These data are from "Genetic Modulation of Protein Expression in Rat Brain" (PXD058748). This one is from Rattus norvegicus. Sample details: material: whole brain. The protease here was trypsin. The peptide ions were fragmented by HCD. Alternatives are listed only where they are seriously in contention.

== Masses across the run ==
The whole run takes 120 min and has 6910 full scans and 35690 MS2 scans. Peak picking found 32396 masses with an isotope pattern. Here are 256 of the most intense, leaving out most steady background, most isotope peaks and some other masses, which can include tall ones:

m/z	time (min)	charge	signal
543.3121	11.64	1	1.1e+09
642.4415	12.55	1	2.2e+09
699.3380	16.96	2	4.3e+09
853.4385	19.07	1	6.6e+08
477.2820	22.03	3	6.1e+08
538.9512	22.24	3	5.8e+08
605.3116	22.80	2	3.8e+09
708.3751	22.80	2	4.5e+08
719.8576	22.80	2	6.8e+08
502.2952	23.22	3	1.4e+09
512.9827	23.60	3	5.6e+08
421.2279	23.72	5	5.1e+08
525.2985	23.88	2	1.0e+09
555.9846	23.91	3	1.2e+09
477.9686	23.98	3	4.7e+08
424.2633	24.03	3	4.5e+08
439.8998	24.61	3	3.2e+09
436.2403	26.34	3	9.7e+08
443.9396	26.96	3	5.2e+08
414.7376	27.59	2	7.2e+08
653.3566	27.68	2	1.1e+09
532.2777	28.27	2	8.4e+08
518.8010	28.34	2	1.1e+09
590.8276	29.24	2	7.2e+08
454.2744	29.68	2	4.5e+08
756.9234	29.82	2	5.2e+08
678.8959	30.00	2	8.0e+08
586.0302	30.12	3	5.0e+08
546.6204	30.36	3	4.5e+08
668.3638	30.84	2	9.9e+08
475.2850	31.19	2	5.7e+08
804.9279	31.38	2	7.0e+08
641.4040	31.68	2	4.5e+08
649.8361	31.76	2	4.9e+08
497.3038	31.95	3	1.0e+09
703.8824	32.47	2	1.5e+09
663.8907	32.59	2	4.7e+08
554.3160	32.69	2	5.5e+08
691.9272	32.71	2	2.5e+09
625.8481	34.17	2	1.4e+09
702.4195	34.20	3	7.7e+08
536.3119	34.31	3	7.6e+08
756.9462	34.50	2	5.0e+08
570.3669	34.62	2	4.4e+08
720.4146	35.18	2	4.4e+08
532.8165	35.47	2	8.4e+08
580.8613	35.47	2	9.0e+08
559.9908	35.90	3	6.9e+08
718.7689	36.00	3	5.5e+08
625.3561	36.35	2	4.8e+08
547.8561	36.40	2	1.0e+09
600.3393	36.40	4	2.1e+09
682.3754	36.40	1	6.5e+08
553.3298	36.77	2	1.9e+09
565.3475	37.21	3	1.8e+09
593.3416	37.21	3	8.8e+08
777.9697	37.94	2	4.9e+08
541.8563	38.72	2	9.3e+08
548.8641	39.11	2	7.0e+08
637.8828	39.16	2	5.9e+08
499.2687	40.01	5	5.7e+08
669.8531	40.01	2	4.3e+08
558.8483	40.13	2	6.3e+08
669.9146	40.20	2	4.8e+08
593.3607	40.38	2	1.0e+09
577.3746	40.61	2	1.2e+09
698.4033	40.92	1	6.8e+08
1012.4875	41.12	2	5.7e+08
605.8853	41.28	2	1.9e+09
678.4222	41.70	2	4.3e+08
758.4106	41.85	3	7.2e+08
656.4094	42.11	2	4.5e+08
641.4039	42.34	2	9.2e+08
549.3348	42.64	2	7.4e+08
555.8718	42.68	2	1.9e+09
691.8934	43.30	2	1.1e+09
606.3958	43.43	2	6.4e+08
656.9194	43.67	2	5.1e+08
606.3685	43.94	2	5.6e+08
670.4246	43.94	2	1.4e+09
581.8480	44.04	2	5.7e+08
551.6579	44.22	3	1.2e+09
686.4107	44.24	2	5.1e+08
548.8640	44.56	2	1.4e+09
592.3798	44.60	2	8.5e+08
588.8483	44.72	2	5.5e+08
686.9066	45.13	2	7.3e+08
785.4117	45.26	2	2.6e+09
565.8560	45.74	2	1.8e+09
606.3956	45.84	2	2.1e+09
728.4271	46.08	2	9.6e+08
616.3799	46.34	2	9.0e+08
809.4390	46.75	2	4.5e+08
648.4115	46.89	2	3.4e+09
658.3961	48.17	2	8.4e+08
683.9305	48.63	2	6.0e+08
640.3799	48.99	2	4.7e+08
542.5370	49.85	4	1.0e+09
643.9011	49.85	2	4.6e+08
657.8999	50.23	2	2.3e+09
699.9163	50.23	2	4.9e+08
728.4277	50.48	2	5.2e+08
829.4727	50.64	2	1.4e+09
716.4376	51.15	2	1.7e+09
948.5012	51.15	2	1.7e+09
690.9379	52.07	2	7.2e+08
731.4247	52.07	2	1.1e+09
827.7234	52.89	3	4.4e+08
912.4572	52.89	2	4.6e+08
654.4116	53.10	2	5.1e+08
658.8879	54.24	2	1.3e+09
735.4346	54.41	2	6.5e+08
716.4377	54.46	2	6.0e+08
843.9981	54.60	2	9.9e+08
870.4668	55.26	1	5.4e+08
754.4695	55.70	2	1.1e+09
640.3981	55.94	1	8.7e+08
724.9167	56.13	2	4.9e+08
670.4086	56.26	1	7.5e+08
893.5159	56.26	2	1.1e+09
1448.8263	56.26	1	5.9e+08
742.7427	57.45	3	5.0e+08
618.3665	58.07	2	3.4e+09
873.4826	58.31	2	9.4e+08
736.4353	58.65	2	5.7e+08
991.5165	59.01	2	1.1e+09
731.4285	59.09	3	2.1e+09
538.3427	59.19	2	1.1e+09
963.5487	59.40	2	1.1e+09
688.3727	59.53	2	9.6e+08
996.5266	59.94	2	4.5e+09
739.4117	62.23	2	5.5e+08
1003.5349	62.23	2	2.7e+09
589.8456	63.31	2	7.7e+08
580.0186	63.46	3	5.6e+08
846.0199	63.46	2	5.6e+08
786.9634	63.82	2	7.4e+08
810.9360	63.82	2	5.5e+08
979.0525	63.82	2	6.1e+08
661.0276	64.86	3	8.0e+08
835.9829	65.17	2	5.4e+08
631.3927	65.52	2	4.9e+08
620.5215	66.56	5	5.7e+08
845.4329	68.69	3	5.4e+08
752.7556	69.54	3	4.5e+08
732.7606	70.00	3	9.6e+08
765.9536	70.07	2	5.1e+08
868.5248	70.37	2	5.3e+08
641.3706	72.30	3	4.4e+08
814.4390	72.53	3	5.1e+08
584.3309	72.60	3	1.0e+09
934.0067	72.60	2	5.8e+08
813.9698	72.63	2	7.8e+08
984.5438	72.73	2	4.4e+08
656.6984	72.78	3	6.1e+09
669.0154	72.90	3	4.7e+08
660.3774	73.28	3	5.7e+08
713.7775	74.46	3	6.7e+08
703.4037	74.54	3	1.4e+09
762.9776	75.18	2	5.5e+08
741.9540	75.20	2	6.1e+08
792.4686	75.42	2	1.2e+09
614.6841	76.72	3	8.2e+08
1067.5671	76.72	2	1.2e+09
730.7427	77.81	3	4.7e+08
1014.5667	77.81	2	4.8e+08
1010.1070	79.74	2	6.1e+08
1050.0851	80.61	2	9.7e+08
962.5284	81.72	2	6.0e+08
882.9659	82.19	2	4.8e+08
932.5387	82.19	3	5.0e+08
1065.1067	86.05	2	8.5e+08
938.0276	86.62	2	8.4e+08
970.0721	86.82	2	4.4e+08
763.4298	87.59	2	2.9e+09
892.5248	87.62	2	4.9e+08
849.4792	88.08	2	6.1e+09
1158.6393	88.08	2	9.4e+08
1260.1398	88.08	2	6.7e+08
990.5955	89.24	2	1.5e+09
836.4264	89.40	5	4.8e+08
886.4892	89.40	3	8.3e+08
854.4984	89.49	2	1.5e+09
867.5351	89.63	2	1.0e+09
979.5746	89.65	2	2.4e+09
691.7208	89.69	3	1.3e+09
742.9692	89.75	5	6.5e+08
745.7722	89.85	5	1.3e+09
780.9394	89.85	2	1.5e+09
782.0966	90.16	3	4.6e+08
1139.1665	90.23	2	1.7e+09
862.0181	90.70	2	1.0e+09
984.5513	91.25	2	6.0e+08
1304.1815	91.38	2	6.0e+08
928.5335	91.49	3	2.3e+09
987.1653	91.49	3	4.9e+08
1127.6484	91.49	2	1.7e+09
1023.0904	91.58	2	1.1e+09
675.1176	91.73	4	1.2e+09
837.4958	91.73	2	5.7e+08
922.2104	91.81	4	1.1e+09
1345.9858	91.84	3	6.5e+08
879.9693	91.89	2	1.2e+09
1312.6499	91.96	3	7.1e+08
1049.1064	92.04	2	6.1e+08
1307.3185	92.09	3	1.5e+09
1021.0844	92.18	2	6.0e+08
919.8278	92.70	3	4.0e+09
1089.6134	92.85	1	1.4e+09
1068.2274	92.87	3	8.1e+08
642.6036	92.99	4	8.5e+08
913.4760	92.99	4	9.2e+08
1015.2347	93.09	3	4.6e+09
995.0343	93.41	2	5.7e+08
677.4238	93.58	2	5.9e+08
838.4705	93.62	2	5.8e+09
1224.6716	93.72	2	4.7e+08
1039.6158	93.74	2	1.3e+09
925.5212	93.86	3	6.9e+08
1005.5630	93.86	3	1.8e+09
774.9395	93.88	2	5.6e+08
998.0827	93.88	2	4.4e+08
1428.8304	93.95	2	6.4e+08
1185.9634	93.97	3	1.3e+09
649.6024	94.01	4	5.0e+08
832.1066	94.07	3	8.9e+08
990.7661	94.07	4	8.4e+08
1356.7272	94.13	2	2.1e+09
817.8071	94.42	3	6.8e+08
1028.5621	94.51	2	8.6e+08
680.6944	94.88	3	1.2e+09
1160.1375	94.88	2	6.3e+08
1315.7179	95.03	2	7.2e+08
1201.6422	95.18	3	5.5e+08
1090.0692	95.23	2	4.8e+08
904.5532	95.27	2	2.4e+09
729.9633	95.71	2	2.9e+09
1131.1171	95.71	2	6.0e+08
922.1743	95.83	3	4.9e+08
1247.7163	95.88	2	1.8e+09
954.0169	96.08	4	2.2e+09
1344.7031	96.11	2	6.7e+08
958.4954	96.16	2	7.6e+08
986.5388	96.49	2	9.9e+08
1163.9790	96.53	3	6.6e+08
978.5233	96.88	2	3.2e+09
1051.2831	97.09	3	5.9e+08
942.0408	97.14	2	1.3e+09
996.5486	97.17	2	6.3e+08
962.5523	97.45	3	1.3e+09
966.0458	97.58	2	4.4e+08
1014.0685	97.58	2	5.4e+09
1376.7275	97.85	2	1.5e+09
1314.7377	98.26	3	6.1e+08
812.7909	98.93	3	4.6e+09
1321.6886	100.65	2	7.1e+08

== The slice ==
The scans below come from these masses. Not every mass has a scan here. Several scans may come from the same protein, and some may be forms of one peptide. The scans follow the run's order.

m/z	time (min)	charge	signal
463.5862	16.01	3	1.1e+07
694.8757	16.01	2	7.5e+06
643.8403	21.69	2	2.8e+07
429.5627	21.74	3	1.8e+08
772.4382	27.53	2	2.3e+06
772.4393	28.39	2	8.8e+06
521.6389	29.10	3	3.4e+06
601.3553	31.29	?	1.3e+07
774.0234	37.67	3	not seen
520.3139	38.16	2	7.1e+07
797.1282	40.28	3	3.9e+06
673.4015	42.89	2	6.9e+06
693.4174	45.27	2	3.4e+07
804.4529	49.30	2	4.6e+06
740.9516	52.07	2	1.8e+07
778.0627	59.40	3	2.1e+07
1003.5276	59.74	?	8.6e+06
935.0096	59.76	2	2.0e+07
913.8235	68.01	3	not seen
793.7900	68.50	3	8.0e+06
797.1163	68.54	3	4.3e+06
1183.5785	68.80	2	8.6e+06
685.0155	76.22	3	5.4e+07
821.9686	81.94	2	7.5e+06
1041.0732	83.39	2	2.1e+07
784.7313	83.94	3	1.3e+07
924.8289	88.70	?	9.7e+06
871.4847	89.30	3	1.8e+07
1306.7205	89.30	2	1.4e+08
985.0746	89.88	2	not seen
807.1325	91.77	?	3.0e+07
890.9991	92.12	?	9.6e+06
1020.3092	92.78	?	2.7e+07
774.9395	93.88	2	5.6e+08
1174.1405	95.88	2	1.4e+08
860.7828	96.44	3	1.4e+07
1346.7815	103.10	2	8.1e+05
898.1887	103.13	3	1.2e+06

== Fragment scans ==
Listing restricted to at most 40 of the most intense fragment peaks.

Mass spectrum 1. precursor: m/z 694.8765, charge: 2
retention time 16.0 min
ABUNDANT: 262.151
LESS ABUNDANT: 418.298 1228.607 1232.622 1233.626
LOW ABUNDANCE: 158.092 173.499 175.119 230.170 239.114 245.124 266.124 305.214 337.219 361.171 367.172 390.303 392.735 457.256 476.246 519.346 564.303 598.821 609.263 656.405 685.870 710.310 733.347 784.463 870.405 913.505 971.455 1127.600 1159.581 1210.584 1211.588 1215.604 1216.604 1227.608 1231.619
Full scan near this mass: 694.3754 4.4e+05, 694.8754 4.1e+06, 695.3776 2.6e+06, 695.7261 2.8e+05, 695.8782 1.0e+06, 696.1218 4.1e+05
Matched peaks:
175.12: y1
262.15: y2
476.25: y4
733.35: y6
870.41: y7
971.46: y8
418.30: b1
519.35: b2
656.41: b3
784.46: b4
392.74: b4 2+
913.51: b5
457.26: b5 2+
1127.60: b7
564.30: b7 2+
158.09: y1-NH3
245.12: y2-NH3
390.30: a1
685.87: precursor-H2O 2+
239.11: int. TH
266.12: int. HQ
367.17: int. THQ
305.21: tag ion
Proposed sequence: [TMTpro]-ITHQEVDSR
Certainty: 0.99
Source protein: Histone-lysine N-methyltransferase SETD7 (Setd7, A0A8I6A0F7)

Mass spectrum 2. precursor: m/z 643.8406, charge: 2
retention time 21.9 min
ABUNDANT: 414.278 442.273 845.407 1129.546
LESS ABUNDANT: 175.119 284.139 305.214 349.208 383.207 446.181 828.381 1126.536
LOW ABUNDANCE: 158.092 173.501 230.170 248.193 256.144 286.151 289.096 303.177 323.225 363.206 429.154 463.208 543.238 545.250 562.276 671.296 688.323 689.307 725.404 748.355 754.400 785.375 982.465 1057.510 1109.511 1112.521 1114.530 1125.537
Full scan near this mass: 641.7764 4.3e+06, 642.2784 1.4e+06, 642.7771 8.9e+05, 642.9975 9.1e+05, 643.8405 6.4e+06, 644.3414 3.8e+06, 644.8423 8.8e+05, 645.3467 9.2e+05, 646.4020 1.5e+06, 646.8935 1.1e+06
Matched peaks:
175.12: y1
303.18: y2
463.21: y3
562.28: y4
748.36: y5
845.41: y6
442.27: b1
725.40: b3
158.09: y1-NH3
286.15: y2-NH3
446.18: y3-NH3
545.25: y4-NH3
828.38: y6-NH3
414.28: a1
256.14: int. PW-CO
284.14: int. PW
289.10: int. C[Carbamidomethyl]Q
383.21: int. PWV
543.24: int. PWVC[Carbamidomethyl]
671.30: int. PWVC[Carbamidomethyl]Q
305.21: tag ion
Proposed sequence: [TMTpro]-HPWVC[Carbamidomethyl]QR
Certainty: 0.99
Source protein: Calcium/calmodulin-dependent protein kinase type II subunit beta (Camk2b, P08413) (or a close relative)

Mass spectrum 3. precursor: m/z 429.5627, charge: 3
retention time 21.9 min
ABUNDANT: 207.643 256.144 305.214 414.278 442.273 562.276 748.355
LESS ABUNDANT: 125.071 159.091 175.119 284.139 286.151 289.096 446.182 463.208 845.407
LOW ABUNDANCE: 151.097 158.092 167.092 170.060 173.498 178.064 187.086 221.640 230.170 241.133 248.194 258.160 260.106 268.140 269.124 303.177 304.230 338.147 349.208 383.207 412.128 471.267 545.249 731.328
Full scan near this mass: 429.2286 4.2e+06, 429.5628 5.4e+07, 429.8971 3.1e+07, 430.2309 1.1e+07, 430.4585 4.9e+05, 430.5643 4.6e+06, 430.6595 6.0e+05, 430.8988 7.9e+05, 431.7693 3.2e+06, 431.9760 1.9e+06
The same neutral mass as scan 2, in a different charge state and at about the same time. Recurring here: scan 2's b1, y1, y2, y3, y4, y5 and y6.
Matched peaks:
175.12: y1
303.18: y2
463.21: y3
562.28: y4
748.36: y5
845.41: y6
442.27: b1
221.64: b1 2+
158.09: y1-NH3
286.15: y2-NH3
446.18: y3-NH3
545.25: y4-NH3
731.33: y5-NH3
414.28: a1
256.14: int. PW-CO
260.11: int. VC[Carbamidomethyl]
284.14: int. PW
289.10: int. C[Carbamidomethyl]Q
383.21: int. PWV
159.09: W immonium
305.21: tag ion
Proposed sequence: [TMTpro]-HPWVC[Carbamidomethyl]QR
Certainty: 0.99
Source protein: Calcium/calmodulin-dependent protein kinase type II subunit beta (Camk2b, P08413) (or a close relative)

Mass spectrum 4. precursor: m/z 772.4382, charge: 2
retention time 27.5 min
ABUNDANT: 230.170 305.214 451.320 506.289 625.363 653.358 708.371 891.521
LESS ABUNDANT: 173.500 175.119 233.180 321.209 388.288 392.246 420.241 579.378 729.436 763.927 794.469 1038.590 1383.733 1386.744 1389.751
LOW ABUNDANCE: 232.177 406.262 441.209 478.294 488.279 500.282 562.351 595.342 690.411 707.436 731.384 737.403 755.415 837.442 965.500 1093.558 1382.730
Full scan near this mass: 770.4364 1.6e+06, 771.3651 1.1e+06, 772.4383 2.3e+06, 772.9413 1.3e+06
Matched peaks:
451.32: y1
579.38: y2
707.44: y3
794.47: y4
891.52: y5
1038.59: y6
392.25: b1
506.29: b2
653.36: b3
837.44: b5
965.50: b6
1093.56: b7
562.35: y2-NH3
690.41: y3-NH3
488.28: b2-H2O
478.29: a2
625.36: a3
763.93: precursor-NH3 2+
441.21: int. PSQQ
305.21: tag ion
Proposed sequence: [TMTpro]-SNFPSQQK[TMTpro]
Certainty: 0.99
Source protein: Trifunctional purine biosynthetic protein adenosine-3 (Gart, A6JLG8)

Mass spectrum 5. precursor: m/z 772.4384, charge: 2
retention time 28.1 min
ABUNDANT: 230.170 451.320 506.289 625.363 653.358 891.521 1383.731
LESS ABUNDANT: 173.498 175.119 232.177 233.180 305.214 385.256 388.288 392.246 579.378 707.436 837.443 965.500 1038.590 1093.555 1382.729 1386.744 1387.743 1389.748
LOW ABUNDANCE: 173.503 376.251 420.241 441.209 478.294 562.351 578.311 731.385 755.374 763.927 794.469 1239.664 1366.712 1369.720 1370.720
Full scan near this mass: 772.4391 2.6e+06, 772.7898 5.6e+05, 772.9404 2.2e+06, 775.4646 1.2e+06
Same precursor as scan 4. Shared peaks include scan 4's b6, b7, y1, y2, y3, y4, y5 and y6.
Matched peaks:
451.32: y1
579.38: y2
707.44: y3
794.47: y4
891.52: y5
1038.59: y6
392.25: b1
506.29: b2
653.36: b3
837.44: b5
965.50: b6
1093.56: b7
562.35: y2-NH3
478.29: a2
625.36: a3
763.93: precursor-NH3 2+
441.21: int. PSQQ
305.21: tag ion
Proposed sequence: [TMTpro]-SNFPSQQK[TMTpro]
Certainty: 0.99
Source protein: Trifunctional purine biosynthetic protein adenosine-3 (Gart, A6JLG8)

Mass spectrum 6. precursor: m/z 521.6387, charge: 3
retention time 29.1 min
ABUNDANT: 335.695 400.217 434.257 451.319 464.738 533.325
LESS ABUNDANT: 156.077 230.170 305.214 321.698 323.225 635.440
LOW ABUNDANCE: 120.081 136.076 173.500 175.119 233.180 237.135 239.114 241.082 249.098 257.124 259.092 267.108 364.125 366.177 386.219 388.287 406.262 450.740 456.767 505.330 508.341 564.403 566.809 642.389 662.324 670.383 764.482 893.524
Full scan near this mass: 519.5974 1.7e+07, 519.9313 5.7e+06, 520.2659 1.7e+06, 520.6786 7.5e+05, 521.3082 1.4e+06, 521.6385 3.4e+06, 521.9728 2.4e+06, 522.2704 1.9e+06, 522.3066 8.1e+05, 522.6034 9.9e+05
Matched peaks:
451.32: y1
635.44: y3
764.48: y4
893.52: y5
434.26: b1
533.33: b2
670.38: b3
335.70: b3 2+
400.22: b4 2+
464.74: b5 2+
406.26: a1
505.33: a2
642.39: a3
237.14: int. VH
239.11: int. HE-CO
241.08: int. EE-H2O
249.10: int. HE-H2O
259.09: int. EE
267.11: int. HE
366.18: int. VHE
305.21: tag ion
Proposed sequence: [TMTpro]-EVHEELAK[TMTpro]
Certainty: 0.99
Source protein: Zinc finger MYM-type containing 4 (Zmym4, A0A8I5YBQ0)

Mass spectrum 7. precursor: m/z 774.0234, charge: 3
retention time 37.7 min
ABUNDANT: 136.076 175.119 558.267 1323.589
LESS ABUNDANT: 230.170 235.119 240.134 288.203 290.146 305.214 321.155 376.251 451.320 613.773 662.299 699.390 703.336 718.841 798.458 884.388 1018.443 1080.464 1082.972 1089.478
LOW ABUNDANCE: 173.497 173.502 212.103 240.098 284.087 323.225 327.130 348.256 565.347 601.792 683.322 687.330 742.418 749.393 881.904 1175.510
Matched peaks:
175.12: y1
558.27: y4
884.39: y7
1175.51: y10
601.79: b7 2+
683.32: b8 2+
718.84: b9 2+
881.90: b12 2+
321.16: y2-NH3
327.13: int. PND
136.08: Y immonium
305.21: tag ion
Proposed sequence: [TMTpro]-YRDNYEGYAPNDGYYR
Certainty: 0.90
Source protein: Synaptic vesicle glycoprotein 2B (Sv2b, Q63564)

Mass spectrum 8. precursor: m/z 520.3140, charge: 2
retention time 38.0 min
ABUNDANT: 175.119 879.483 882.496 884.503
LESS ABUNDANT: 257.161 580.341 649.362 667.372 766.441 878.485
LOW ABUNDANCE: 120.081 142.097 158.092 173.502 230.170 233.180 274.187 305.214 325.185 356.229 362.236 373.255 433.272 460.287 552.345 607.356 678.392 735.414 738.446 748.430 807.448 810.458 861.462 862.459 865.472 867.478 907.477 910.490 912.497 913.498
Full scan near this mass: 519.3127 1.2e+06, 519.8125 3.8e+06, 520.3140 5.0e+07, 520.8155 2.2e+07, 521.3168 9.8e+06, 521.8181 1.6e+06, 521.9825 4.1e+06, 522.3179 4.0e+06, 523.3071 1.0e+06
Matched peaks:
175.12: y1
274.19: y2
373.26: y3
460.29: y4
607.36: y5
678.39: y6
362.24: b1
433.27: b2
580.34: b3
667.37: b4
766.44: b5
158.09: y1-NH3
257.16: y2-NH3
356.23: y3-NH3
649.36: b4-H2O
748.43: b5-H2O
552.35: a3
738.45: a5
120.08: F immonium
305.21: tag ion
Proposed sequence: [TMTpro]-GAFSVVR
Certainty: 0.99
Source protein: Calcium/calmodulin-dependent protein kinase type II subunit beta (Camk2b, P08413) (or a close relative)

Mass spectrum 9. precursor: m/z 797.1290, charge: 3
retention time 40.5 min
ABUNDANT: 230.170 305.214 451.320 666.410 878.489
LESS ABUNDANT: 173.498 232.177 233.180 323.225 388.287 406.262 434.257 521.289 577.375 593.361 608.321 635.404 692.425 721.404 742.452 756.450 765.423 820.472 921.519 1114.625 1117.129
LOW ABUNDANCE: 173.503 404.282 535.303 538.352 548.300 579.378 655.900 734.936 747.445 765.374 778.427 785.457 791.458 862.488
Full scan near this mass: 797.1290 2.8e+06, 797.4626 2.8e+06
Matched peaks:
451.32: y1
579.38: y2
666.41: y3
878.49: y5
655.90: y6 2+
734.94: y8 2+
785.46: y9 2+
406.26: b1
521.29: b2
608.32: b3
721.40: b4
820.47: b5
921.52: b6
756.45: b9 2+
862.49: b11 2+
747.45: b9-H2O 2+
791.46: precursor-NH3 3+
692.43: int. TGTK[TMTpro]
305.21: tag ion
Proposed sequence: [TMTpro]-TDSLVTGTK[TMTpro]PDSQK[TMTpro]
Certainty: 0.99
Source protein: Leucine rich repeats and calponin homology domain containing 2 (Lrch2, A0ABK0LZI9)

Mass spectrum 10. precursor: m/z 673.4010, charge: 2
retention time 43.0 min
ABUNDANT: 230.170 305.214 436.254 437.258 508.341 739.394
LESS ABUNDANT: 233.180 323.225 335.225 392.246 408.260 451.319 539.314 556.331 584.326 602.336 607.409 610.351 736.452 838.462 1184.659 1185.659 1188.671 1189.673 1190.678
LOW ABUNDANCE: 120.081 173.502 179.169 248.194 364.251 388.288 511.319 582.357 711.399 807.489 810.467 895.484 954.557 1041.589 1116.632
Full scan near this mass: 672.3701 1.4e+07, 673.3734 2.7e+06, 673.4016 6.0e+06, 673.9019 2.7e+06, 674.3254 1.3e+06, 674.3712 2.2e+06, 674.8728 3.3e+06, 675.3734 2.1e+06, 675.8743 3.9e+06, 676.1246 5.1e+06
Matched peaks:
451.32: y1
508.34: y2
607.41: y3
736.45: y4
807.49: y5
954.56: y6
392.25: b1
539.31: b2
610.35: b3
739.39: b4
838.46: b5
895.48: b6
364.25: a1
511.32: a2
582.36: a3
711.40: a4
810.47: a5
120.08: F immonium
305.21: tag ion
Proposed sequence: [TMTpro]-SFAEVGK[TMTpro]
Certainty: 0.99
Source protein: Electroneutral sodium bicarbonate exchanger 1 (Slc4a8, Q6RVG2)

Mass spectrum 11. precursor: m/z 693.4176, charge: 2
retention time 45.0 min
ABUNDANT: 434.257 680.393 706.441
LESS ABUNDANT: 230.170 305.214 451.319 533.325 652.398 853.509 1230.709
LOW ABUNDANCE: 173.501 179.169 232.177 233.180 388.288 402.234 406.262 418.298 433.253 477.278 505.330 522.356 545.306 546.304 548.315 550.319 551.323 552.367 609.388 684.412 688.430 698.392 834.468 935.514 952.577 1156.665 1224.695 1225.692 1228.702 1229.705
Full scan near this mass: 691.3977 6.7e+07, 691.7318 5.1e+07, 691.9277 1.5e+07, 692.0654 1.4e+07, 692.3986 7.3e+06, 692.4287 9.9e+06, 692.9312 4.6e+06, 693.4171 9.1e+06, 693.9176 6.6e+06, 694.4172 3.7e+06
Matched peaks:
451.32: y1
552.37: y2
609.39: y3
706.44: y4
853.51: y5
952.58: y6
434.26: b1
533.33: b2
680.39: b3
834.47: b5
935.51: b6
688.43: y4-H2O
406.26: a1
505.33: a2
652.40: a3
684.41: precursor-H2O 2+
305.21: tag ion
Proposed sequence: [TMTpro]-EVFPGTK[TMTpro]
Certainty: 0.99
Source protein: Acid sphingomyelinase-like phosphodiesterase (Smpdl3b, Q4V7D9)

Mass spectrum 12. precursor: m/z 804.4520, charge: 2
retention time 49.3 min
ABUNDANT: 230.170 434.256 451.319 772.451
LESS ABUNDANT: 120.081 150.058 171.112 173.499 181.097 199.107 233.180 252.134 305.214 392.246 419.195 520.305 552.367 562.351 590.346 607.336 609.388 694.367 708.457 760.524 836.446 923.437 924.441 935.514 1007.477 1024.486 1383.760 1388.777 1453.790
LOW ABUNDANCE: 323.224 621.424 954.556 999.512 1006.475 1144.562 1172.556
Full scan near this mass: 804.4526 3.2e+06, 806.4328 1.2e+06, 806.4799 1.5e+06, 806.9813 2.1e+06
Matched peaks:
451.32: y1
552.37: y2
609.39: y3
708.46: y4
434.26: b1
590.35: b3
999.51: b6
954.56: y6-CH4SO
836.45: b5-CH4SO
935.51: b6-CH4SO
562.35: a3
772.45: precursor-CH4SO 2+
305.21: tag ion
Proposed sequence: [TMTpro]-EGVM[Oxidation]YVGTK[TMTpro]
Certainty: 0.99
Source protein: Gamma-synuclein (Sncg, Q63544)

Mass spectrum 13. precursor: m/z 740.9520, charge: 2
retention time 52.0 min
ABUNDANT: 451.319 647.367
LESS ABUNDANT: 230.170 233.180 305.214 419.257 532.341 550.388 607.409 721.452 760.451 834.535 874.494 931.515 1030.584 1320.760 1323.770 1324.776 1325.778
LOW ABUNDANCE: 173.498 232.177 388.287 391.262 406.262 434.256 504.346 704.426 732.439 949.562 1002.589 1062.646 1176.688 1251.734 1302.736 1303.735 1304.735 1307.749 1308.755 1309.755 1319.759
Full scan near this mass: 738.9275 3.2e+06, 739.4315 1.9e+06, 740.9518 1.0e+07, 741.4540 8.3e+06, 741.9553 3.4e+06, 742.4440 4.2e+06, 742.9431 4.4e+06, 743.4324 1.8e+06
Matched peaks:
451.32: y1
550.39: y2
607.41: y3
721.45: y4
834.54: y5
949.56: y6
1062.65: y7
419.26: b1
532.34: b2
647.37: b3
760.45: b4
874.49: b5
931.52: b6
1030.58: b7
704.43: y4-NH3
391.26: a1
504.35: a2
1002.59: a7
732.44: precursor-NH3 2+
305.21: tag ion
Proposed sequence: [TMTpro]-NLDINGVK[TMTpro]
Certainty: 0.99
Source protein: SAFB-like transcription modulator (Sltm, A0A0G2K904)

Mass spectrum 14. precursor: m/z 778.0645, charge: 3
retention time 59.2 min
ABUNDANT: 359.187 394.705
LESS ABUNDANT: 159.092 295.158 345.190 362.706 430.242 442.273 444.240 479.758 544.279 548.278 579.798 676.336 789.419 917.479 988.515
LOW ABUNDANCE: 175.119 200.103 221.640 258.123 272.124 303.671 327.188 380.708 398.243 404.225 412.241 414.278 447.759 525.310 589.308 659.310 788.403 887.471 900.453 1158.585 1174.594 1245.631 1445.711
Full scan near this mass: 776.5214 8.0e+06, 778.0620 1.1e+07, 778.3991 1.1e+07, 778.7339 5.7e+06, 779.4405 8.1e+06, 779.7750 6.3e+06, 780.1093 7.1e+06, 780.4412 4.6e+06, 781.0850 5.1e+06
Matched peaks:
175.12: y1
404.23: y4
548.28: y6
676.34: y7
789.42: y8
917.48: y9
988.52: y10
1174.59: y11
1245.63: y12
1445.71: y14
442.27: b1
221.64: b1 2+
589.31: b2
295.16: b2 2+
359.19: b3 2+
788.40: b4
394.71: b4 2+
887.47: b5
444.24: b5 2+
479.76: b6 2+
544.28: b7 2+
1158.59: b8
579.80: b8 2+
659.31: y7-NH3
900.45: y9-NH3
525.31: b2-CH4SO
414.28: a1
200.10: int. QA
258.12: int. AW
272.12: int. AEA
159.09: W immonium
Proposed sequence: [TMTpro]-HM[Oxidation]QAVAEAWAQLQGSSAAR
Certainty: 0.99
Source protein: Spectrin beta chain, non-erythrocytic 2 (Sptbn2, Q9QWN8)

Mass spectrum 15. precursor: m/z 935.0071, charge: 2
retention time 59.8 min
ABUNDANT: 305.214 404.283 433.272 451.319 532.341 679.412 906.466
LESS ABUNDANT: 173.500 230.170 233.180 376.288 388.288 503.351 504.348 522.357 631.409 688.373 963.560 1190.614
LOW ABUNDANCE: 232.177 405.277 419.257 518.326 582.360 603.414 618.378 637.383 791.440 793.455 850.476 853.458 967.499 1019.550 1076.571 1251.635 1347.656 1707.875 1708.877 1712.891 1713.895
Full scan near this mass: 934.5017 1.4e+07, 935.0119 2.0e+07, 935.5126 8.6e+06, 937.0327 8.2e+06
Matched peaks:
451.32: y1
582.36: y2
679.41: y3
793.46: y4
850.48: y5
963.56: y6
433.27: b1
532.34: b2
631.41: b3
791.44: b4
906.47: b5
1019.55: b6
1076.57: b7
1190.61: b8
405.28: a1
504.35: a2
603.41: a3
305.21: tag ion
Proposed sequence: [TMTpro]-QVVC[Carbamidomethyl]DLGNPMK[TMTpro]
Certainty: 0.90
Source protein: Integrin subunit alpha V (Itgav, F1LZX9)

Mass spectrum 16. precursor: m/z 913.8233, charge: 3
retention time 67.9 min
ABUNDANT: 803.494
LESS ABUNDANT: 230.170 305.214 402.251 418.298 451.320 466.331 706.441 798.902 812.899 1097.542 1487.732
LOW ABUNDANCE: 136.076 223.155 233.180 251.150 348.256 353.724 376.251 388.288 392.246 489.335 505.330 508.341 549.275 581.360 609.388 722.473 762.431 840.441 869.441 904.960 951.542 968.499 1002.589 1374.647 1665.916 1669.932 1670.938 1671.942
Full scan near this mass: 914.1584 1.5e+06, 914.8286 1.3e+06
Matched peaks:
451.32: y1
508.34: y2
609.39: y3
706.44: y4
353.72: y4 2+
803.49: y5
402.25: y5 2+
1002.59: y7
418.30: b1
581.36: b2
840.44: b5
968.50: b6
1097.54: b7
1374.65: b10
1487.73: b11
812.90: b12 2+
869.44: b13 2+
904.96: b14 2+
223.16: int. LH-CO
251.15: int. LH
136.08: Y immonium
305.21: tag ion
Proposed sequence: [TMTpro]-LYSGDQEYGGLHIAQPPTGK[TMTpro]
Certainty: 0.99
Source protein: UBX domain-containing protein 2B (Ubxn2b, P0C627)

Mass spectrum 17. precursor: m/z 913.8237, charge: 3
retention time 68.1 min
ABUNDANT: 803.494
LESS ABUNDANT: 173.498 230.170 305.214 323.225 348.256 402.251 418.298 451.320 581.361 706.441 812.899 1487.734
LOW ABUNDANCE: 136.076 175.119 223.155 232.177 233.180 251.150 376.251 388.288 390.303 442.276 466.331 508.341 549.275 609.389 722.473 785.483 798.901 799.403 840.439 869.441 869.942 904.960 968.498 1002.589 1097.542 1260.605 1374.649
Same precursor as scan 16 and at about the same time. The peaks in common include scan 16's b14 2+, y1, y2, y3, y4, y5, y5 2+ and y7.
Matched peaks:
451.32: y1
508.34: y2
609.39: y3
706.44: y4
803.49: y5
402.25: y5 2+
1002.59: y7
418.30: b1
581.36: b2
840.44: b5
968.50: b6
1097.54: b7
1260.61: b8
1374.65: b10
1487.73: b11
812.90: b12 2+
869.44: b13 2+
904.96: b14 2+
785.48: y5-H2O
390.30: a1
223.16: int. LH-CO
251.15: int. LH
136.08: Y immonium
305.21: tag ion
869.94: b13 2+ M+1
Proposed sequence: [TMTpro]-LYSGDQEYGGLHIAQPPTGK[TMTpro]
Certainty: 0.99
Source protein: UBX domain-containing protein 2B (Ubxn2b, P0C627)

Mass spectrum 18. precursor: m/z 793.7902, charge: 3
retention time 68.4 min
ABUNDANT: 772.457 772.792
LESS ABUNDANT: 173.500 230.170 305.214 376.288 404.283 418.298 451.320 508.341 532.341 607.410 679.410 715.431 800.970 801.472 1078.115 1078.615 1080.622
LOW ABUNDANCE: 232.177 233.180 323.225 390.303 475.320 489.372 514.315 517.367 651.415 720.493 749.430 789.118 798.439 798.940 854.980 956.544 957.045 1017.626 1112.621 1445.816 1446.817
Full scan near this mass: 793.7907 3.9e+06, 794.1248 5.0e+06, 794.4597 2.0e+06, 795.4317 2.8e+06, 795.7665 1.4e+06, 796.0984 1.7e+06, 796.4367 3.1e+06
Matched peaks:
451.32: y1
508.34: y2
607.41: y3
720.49: y4
1017.63: y7
772.46: y12 2+
800.97: y13 2+
404.28: b1
517.37: b2
715.43: b4-CH4SO
376.29: a1
489.37: a2
305.21: tag ion
801.47: y13 2+ M+1
Proposed sequence: [TMTpro]-VLM[Oxidation]DGVRPSSPEALVGK[TMTpro]
Certainty: 0.99
Source protein: Complement C3 (C3, P01026)

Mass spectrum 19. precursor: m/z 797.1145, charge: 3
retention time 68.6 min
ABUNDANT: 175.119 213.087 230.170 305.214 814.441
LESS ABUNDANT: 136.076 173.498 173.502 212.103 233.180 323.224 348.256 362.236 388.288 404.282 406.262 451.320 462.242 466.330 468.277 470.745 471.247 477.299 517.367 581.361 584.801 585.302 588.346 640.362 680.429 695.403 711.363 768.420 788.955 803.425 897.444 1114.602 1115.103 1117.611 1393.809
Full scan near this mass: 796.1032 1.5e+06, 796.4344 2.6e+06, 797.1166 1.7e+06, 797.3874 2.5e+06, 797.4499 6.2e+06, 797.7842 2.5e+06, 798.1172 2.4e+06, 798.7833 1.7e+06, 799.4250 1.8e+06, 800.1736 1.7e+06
Matched peaks:
175.12: y1
588.35: y5
814.44: y7
1393.81: y9
406.26: b1
477.30: b2
640.36: b3
768.42: b4
136.08: Y immonium
305.21: tag ion
Proposed sequence: [TMTpro]-TAYQEVFK[TMTpro]PENVSLR
Certainty: 0.99
Source protein: Nonsense-mediated mRNA decay factor (Smg5, E9PU03)

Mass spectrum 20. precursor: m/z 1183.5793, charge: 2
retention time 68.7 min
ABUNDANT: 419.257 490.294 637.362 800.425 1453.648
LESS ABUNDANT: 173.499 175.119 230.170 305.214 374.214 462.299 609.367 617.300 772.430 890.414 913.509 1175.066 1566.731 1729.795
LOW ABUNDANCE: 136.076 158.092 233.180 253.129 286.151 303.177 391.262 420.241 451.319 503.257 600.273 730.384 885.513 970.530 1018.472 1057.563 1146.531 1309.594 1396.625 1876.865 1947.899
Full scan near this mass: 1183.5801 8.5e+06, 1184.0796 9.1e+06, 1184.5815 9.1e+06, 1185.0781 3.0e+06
Matched peaks:
175.12: y1
303.18: y2
374.21: y3
503.26: y4
617.30: y5
730.38: y6
890.41: y7
1018.47: y8
1146.53: y9
1309.59: y10
1396.63: y11
1453.65: y12
1566.73: y13
1729.80: y14
1876.87: y15
1947.90: y16
419.26: b1
490.29: b2
637.36: b3
800.43: b4
913.51: b5
970.53: b6
1057.56: b7
158.09: y1-NH3
286.15: y2-NH3
600.27: y5-NH3
391.26: a1
462.30: a2
609.37: a3
772.43: a4
885.51: a5
1175.07: precursor-NH3 2+
136.08: Y immonium
305.21: tag ion
Proposed sequence: [TMTpro]-NAFYIGSYQQC[Carbamidomethyl]INEAQR
Certainty: 0.99
Source protein: Coatomer subunit epsilon (Cope, A6KA59)

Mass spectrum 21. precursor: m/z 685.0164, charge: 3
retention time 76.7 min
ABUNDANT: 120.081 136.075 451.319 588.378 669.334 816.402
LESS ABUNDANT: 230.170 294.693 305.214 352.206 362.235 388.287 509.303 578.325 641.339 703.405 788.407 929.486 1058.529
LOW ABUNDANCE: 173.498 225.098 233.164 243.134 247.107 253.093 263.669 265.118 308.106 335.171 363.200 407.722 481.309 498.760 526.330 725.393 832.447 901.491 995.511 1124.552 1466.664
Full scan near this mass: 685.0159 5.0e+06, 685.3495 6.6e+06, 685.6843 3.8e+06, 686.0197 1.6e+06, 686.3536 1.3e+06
Matched peaks:
451.32: y1
588.38: y2
294.69: y2 2+
703.41: y3
352.21: y3 2+
832.45: y4
995.51: y5
1124.55: y6
362.24: b1
509.30: b2
669.33: b3
816.40: b4
929.49: b5
1058.53: b6
407.72: y4-H2O 2+
481.31: a2
641.34: a3
788.41: a4
901.49: a5
225.10: int. DH-CO
243.13: int. LE
253.09: int. DH
308.11: int. FC[Carbamidomethyl]
120.08: F immonium
136.08: Y immonium
305.21: tag ion
Proposed sequence: [TMTpro]-GFC[Carbamidomethyl]FLEYEDHK[TMTpro]
Certainty: 0.99
Source protein: Heterogeneous nuclear ribonucleoprotein Q (Hnrnpr, Q566E4)

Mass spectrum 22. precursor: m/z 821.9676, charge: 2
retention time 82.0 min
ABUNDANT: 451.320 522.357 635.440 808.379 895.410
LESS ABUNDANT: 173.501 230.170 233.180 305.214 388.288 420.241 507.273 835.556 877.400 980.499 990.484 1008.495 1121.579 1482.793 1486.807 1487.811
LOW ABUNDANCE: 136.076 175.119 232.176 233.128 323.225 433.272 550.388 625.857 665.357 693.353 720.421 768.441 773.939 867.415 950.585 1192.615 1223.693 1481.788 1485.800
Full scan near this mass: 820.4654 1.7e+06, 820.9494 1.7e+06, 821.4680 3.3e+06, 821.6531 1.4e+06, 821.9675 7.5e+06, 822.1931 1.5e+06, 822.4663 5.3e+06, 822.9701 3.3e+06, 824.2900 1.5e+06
Matched peaks:
451.32: y1
522.36: y2
635.44: y3
835.56: y5
950.59: y6
1223.69: y8
420.24: b1
507.27: b2
693.35: b3
808.38: b4
895.41: b5
1008.50: b6
1121.58: b7
1192.62: b8
877.40: b5-H2O
990.48: b6-H2O
665.36: a3
867.42: a5
980.50: a6
305.21: tag ion
Proposed sequence: [TMTpro]-DSWDSILAK[TMTpro]
Certainty: 0.99
Source protein: TBC1 domain family, member 13 (Tbc1d13, A0ABK0LAM5)

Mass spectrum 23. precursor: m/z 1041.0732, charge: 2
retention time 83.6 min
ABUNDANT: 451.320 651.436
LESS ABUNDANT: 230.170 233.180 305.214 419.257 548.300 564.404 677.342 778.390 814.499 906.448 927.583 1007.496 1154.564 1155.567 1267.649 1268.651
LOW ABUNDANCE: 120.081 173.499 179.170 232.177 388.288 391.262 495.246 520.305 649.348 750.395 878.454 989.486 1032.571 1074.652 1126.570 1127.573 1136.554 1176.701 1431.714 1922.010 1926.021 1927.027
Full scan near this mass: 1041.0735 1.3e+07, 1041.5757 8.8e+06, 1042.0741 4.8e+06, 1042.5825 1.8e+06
Matched peaks:
451.32: y1
564.40: y2
651.44: y3
814.50: y4
927.58: y5
1074.65: y6
419.26: b1
548.30: b2
677.34: b3
778.39: b4
906.45: b5
1007.50: b6
1154.56: b7
1267.65: b8
989.49: b6-H2O
1136.55: b7-H2O
391.26: a1
520.31: a2
649.35: a3
750.40: a4
878.45: a5
1126.57: a7
120.08: F immonium
305.21: tag ion
1127.57: a7 M+1
1155.57: b7 M+1
1268.65: b8 M+1
Proposed sequence: [TMTpro]-NEETQTFIYSLK[TMTpro]
Certainty: 0.99
Source protein: Fibronectin type III and SPRY domain-containing protein 1 (Fsd1, A0A9K3Y875)

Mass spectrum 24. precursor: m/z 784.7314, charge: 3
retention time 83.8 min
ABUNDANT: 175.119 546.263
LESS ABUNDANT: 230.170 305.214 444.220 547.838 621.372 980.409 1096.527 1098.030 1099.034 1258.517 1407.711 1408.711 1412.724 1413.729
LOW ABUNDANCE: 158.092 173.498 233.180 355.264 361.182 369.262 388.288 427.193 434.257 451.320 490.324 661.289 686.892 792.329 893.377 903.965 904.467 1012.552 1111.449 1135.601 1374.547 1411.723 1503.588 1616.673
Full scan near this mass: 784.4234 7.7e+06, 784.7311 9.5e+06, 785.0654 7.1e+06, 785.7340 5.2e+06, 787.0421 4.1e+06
Matched peaks:
175.12: y1
361.18: y3
546.26: y5
661.29: y6
792.33: y7
893.38: y8
980.41: y9
1111.45: y10
1258.52: y11
369.26: b1 2+
490.32: b3 2+
547.84: b4 2+
621.37: b5 2+
686.89: b6 2+
903.97: b10 2+
158.09: y1-NH3
305.21: tag ion
904.47: b10 2+ M+1
Proposed sequence: [TMTpro]-K[TMTpro]LEDFMSTMDANGER
Certainty: 0.99
Source protein: Spectrin beta chain, non-erythrocytic 2 (Sptbn2, Q9QWN8)

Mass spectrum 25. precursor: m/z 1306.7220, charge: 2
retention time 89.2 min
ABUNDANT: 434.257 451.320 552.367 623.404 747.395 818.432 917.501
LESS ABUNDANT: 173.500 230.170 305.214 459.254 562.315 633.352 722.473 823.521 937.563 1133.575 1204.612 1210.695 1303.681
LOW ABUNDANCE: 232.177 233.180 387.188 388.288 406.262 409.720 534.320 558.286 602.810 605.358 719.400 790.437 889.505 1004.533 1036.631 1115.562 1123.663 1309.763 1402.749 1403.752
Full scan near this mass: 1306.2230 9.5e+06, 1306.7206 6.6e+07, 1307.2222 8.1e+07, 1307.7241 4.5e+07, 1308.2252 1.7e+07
Matched peaks:
451.32: y1
552.37: y2
623.40: y3
722.47: y4
823.52: y5
937.56: y6
1036.63: y7
1123.66: y8
1210.70: y9
1309.76: y10
434.26: b1
562.32: b2
633.35: b3
747.40: b4
818.43: b5
917.50: b6
1004.53: b7
1133.58: b8
1204.61: b9
1303.68: b10
1402.75: b11
1115.56: b8-H2O
406.26: a1
534.32: a2
605.36: a3
719.40: a4
790.44: a5
889.51: a6
387.19: int. AVSE
305.21: tag ion
1403.75: b11 M+1
Proposed sequence: [TMTpro]-EQANAVSEAVVSSVNTVATK[TMTpro]
Certainty: 0.99
Source protein: Gamma-synuclein (Sncg, Q63544)

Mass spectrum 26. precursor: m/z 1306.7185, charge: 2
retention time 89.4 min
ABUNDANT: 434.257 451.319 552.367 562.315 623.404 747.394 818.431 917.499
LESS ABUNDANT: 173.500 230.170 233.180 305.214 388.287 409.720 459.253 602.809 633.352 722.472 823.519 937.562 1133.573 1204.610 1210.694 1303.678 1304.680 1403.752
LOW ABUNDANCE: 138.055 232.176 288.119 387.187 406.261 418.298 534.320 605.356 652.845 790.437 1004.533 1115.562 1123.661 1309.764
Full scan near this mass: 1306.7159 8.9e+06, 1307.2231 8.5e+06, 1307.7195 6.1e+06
The same precursor as scan 25 and at about the same time. Shared peaks include that scan's y2, y3, y4, y5, y6, y8, y9 and y10.
Matched peaks:
451.32: y1
552.37: y2
623.40: y3
722.47: y4
823.52: y5
937.56: y6
1123.66: y8
1210.69: y9
1309.76: y10
434.26: b1
562.32: b2
633.35: b3
747.39: b4
818.43: b5
917.50: b6
1004.53: b7
1133.57: b8
1204.61: b9
1303.68: b10
1115.56: b8-H2O
406.26: a1
534.32: a2
605.36: a3
790.44: a5
288.12: int. SEA
387.19: int. AVSE
305.21: tag ion
1304.68: b10 M+1
Proposed sequence: [TMTpro]-EQANAVSEAVVSSVNTVATK[TMTpro]
Certainty: 0.99
Source protein: Gamma-synuclein (Sncg, Q63544)

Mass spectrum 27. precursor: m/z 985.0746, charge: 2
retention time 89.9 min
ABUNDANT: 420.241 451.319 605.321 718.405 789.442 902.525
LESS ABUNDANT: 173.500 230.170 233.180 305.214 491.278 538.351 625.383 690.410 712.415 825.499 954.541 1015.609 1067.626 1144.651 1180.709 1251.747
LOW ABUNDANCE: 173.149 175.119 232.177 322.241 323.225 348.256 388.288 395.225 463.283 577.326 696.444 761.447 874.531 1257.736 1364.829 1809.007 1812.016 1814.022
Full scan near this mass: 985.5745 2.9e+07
Matched peaks:
451.32: y1
538.35: y2
625.38: y3
712.42: y4
825.50: y5
954.54: y6
1067.63: y7
1180.71: y8
1251.75: y9
1364.83: y10
420.24: b1
491.28: b2
605.32: b3
718.41: b4
789.44: b5
902.53: b6
1015.61: b7
1144.65: b8
1257.74: b9
463.28: a2
577.33: a3
690.41: a4
761.45: a5
874.53: a6
305.21: tag ion
Proposed sequence: [TMTpro]-DANIALLELSSSK[TMTpro]
Certainty: 0.99
Source protein: ELKS/Rab6-interacting/CAST family member 1 (Erc1, Q811U3)

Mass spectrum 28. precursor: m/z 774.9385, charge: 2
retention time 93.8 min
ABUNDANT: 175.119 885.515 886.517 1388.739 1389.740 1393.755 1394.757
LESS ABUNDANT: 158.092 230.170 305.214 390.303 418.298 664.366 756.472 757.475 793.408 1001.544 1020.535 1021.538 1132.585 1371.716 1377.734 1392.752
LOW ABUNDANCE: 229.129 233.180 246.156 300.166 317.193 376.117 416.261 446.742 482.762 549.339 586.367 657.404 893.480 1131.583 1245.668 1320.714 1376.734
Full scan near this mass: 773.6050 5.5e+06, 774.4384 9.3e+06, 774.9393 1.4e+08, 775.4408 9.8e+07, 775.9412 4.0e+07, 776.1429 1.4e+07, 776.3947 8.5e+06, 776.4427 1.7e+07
Matched peaks:
175.12: y1
246.16: y2
317.19: y3
416.26: y4
586.37: y6
657.40: y7
756.47: y8
885.52: y9
1131.58: y11
418.30: b1
549.34: b2
664.37: b3
793.41: b4
1020.54: b7
158.09: y1-NH3
229.13: y2-NH3
300.17: y3-NH3
390.30: a1
376.12: int. MDE
305.21: tag ion
Proposed sequence: [TMTpro]-LMDEVAGIVAAR
Certainty: 0.99
Source protein: Cytosolic acyl coenzyme A thioester hydrolase (Acot7, Q64559)

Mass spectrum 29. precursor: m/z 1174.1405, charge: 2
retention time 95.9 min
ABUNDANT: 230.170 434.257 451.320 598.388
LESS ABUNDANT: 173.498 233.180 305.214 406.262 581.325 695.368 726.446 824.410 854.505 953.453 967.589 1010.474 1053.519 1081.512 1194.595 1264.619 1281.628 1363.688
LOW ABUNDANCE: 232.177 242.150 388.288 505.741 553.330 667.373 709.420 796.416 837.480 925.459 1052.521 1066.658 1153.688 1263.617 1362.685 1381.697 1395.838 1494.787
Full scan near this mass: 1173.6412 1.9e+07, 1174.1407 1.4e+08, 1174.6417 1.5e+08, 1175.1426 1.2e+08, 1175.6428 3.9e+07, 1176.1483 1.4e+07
Matched peaks:
451.32: y1
598.39: y2
726.45: y3
854.51: y4
967.59: y5
1066.66: y6
1153.69: y7
434.26: b1
581.33: b2
695.37: b3
824.41: b4
953.45: b5
1010.47: b6
1081.51: b7
1194.60: b8
1281.63: b9
709.42: y3-NH3
837.48: y4-NH3
1263.62: b9-H2O
1362.69: b10-H2O
406.26: a1
553.33: a2
667.37: a3
796.42: a4
925.46: a5
1053.52: a7
242.15: int. LQ
305.21: tag ion
1264.62: b9-H2O M+1
Proposed sequence: [TMTpro]-EFNEEGALSVLQQFK[TMTpro]
Certainty: 0.99
Source protein: Heterogeneous nuclear ribonucleoprotein Q (Hnrnpr, Q566E4)

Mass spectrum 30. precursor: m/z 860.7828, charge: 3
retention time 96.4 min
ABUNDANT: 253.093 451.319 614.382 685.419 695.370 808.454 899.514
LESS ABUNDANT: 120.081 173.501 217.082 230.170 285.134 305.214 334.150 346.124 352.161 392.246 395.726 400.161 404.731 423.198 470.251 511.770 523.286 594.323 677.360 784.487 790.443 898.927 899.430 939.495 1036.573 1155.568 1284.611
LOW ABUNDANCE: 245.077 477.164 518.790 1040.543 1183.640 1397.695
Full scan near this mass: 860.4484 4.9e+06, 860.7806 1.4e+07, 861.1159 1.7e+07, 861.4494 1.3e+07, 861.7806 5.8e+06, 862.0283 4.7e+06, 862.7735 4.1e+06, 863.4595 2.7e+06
Matched peaks:
451.32: y1
614.38: y2
685.42: y3
784.49: y4
899.51: y5
1036.57: y6
518.79: y6 2+
1183.64: y7
392.25: b1
523.29: b2
594.32: b3
695.37: b4
808.45: b5
939.50: b6
1040.54: b7
1155.57: b8
1284.61: b9
1397.70: b10
898.93: b13 2+
677.36: b4-H2O
790.44: b5-H2O
217.08: int. TD
245.08: int. DE
253.09: int. HD
285.13: int. FH
346.12: int. TDE
352.16: int. HDV
400.16: int. FHD
423.20: int. HDVA
477.16: int. MTDE
120.08: F immonium
305.21: tag ion
899.43: b13 2+ M+1
Proposed sequence: [TMTpro]-SMATIMTDEIFHDVAYK[TMTpro]
Certainty: 0.99
Source protein: Electroneutral sodium bicarbonate exchanger 1 (Slc4a8, Q6RVG2)

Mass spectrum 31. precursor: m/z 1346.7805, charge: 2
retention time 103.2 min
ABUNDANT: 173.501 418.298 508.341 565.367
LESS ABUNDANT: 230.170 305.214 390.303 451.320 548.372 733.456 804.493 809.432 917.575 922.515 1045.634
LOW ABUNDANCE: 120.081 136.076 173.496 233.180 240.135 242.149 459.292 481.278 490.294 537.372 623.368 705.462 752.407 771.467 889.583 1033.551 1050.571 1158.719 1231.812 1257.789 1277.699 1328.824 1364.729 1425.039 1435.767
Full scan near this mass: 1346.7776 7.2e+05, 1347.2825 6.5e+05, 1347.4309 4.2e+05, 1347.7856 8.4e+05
Matched peaks:
451.32: y1
508.34: y2
623.37: y3
752.41: y4
809.43: y5
922.52: y6
1050.57: y7
1277.70: y10
1364.73: y11
1435.77: y12
418.30: b1
565.37: b2
733.46: b4
804.49: b5
917.58: b6
1045.63: b7
1158.72: b8
1257.79: b9
1328.82: b10
1033.55: y7-NH3
390.30: a1
537.37: a2
705.46: a4
889.58: a6
240.14: int. PAA
242.15: int. LQ
481.28: int. PAALQ
120.08: F immonium
305.21: tag ion
Proposed sequence: [TMTpro]-IFPAALQLVASGAVQLGEDGK[TMTpro]
Certainty: 0.99
Source protein: Trifunctional purine biosynthetic protein adenosine-3 (Gart, A6JLG8)

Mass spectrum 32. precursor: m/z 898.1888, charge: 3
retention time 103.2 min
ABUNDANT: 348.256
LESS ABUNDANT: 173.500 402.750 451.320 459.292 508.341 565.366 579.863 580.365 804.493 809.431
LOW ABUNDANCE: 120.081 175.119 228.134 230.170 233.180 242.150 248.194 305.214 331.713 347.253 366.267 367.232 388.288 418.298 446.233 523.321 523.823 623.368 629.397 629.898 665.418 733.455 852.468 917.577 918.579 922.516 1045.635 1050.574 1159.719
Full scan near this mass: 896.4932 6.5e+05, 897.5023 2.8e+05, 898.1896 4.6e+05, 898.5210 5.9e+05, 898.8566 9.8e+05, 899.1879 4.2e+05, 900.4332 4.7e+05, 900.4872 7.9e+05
Same neutral mass as scan 31, in a different charge state and at about the same time. Shared peaks include scan 31's b6, b7, y1, y2, y3, y5, y6 and y7.
Matched peaks:
451.32: y1
508.34: y2
623.37: y3
809.43: y5
922.52: y6
1050.57: y7
418.30: b1
565.37: b2
733.46: b4
804.49: b5
917.58: b6
1045.64: b7
228.13: int. GAV
120.08: F immonium
305.21: tag ion
918.58: b6 M+1
Proposed sequence: [TMTpro]-IFPAALQLVASGAVQLGEDGK[TMTpro]
Certainty: 0.99
Source protein: Trifunctional purine biosynthetic protein adenosine-3 (Gart, A6JLG8)

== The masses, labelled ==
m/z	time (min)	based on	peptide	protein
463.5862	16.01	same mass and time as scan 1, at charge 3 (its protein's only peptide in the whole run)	[TMTpro]-ITHQEVDSR	Setd7 (rests on one peptide)
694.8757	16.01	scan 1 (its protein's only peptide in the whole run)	[TMTpro]-ITHQEVDSR	Setd7 (rests on one peptide)
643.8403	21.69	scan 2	[TMTpro]-HPWVC[Carbamidomethyl]QR	Camk2b (or a close relative)
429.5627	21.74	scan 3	[TMTpro]-HPWVC[Carbamidomethyl]QR	Camk2b (or a close relative)
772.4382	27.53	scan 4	[TMTpro]-SNFPSQQK[TMTpro]	Gart
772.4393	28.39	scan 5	[TMTpro]-SNFPSQQK[TMTpro]	Gart
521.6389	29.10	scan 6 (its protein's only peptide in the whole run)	[TMTpro]-EVHEELAK[TMTpro]	Zmym4 (rests on one peptide)
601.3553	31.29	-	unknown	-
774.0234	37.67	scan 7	[TMTpro]-YRDNYEGYAPNDGYYR	Sv2b
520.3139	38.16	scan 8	[TMTpro]-GAFSVVR	Camk2b (or a close relative)
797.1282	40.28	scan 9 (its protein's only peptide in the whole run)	[TMTpro]-TDSLVTGTK[TMTpro]PDSQK[TMTpro]	Lrch2 (rests on one peptide)
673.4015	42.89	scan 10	[TMTpro]-SFAEVGK[TMTpro]	Slc4a8
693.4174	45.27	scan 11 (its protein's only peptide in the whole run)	[TMTpro]-EVFPGTK[TMTpro]	Smpdl3b (rests on one peptide)
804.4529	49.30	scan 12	[TMTpro]-EGVM[Oxidation]YVGTK[TMTpro]	Sncg
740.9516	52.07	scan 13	[TMTpro]-NLDINGVK[TMTpro]	Sltm
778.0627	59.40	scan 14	[TMTpro]-HM[Oxidation]QAVAEAWAQLQGSSAAR	Sptbn2
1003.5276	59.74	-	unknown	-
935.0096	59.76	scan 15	[TMTpro]-QVVC[Carbamidomethyl]DLGNPMK[TMTpro]	Itgav
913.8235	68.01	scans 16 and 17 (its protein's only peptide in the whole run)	[TMTpro]-LYSGDQEYGGLHIAQPPTGK[TMTpro]	Ubxn2b (rests on one peptide)
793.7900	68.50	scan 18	[TMTpro]-VLM[Oxidation]DGVRPSSPEALVGK[TMTpro]	C3
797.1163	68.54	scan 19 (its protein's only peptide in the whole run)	[TMTpro]-TAYQEVFK[TMTpro]PENVSLR	Smg5 (rests on one peptide)
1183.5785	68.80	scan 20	[TMTpro]-NAFYIGSYQQC[Carbamidomethyl]INEAQR	Cope
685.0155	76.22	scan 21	[TMTpro]-GFC[Carbamidomethyl]FLEYEDHK[TMTpro]	Hnrnpr
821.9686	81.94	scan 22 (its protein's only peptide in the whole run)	[TMTpro]-DSWDSILAK[TMTpro]	Tbc1d13 (rests on one peptide)
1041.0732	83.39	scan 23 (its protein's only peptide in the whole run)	[TMTpro]-NEETQTFIYSLK[TMTpro]	Fsd1 (rests on one peptide)
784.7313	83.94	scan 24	[TMTpro]-K[TMTpro]LEDFMSTMDANGER	Sptbn2
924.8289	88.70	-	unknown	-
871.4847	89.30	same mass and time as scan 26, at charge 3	[TMTpro]-EQANAVSEAVVSSVNTVATK[TMTpro]	Sncg
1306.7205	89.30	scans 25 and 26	[TMTpro]-EQANAVSEAVVSSVNTVATK[TMTpro]	Sncg
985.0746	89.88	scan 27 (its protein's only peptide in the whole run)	[TMTpro]-DANIALLELSSSK[TMTpro]	Erc1 (rests on one peptide)
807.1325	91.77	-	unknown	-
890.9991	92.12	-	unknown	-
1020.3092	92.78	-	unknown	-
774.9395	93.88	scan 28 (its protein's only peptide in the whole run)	[TMTpro]-LMDEVAGIVAAR	Acot7 (rests on one peptide)
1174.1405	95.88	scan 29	[TMTpro]-EFNEEGALSVLQQFK[TMTpro]	Hnrnpr
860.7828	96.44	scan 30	[TMTpro]-SMATIMTDEIFHDVAYK[TMTpro]	Slc4a8
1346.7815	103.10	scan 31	[TMTpro]-IFPAALQLVASGAVQLGEDGK[TMTpro]	Gart
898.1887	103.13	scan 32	[TMTpro]-IFPAALQLVASGAVQLGEDGK[TMTpro]	Gart

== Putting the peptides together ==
- Scans 2, 3 and 8: 2 peptides of Calcium/calmodulin-dependent protein kinase type II subunit beta (Camk2b, P08413). These scans cover residues 23-29 and 269-275 of its 542 residues. Each could also come from a close relative.
- Scans 4, 5, 31 and 32: 2 peptides of Trifunctional purine biosynthetic protein adenosine-3 (Gart, A6JLG8). These scans cover residues 799-806 and 983-1003 of its 1010 residues.
- Scans 10 and 30: 2 peptides of Electroneutral sodium bicarbonate exchanger 1 (Slc4a8, Q6RVG2). These scans cover residues 237-243 and 359-375 of its 1092 residues.
- Scans 12, 25 and 26: 2 peptides of Gamma-synuclein (Sncg, Q63544). These scans cover residues 35-43 and 61-80 of its 123 residues.
- Scans 14 and 24: 2 peptides of Spectrin beta chain, non-erythrocytic 2 (Sptbn2, Q9QWN8). These scans cover residues 1213-1227 and 1881-1899 of its 2388 residues.
- Scans 21 and 29: 2 peptides of Heterogeneous nuclear ribonucleoprotein Q (Hnrnpr, Q566E4). These scans cover residues 70-84 and 290-300 of its 632 residues.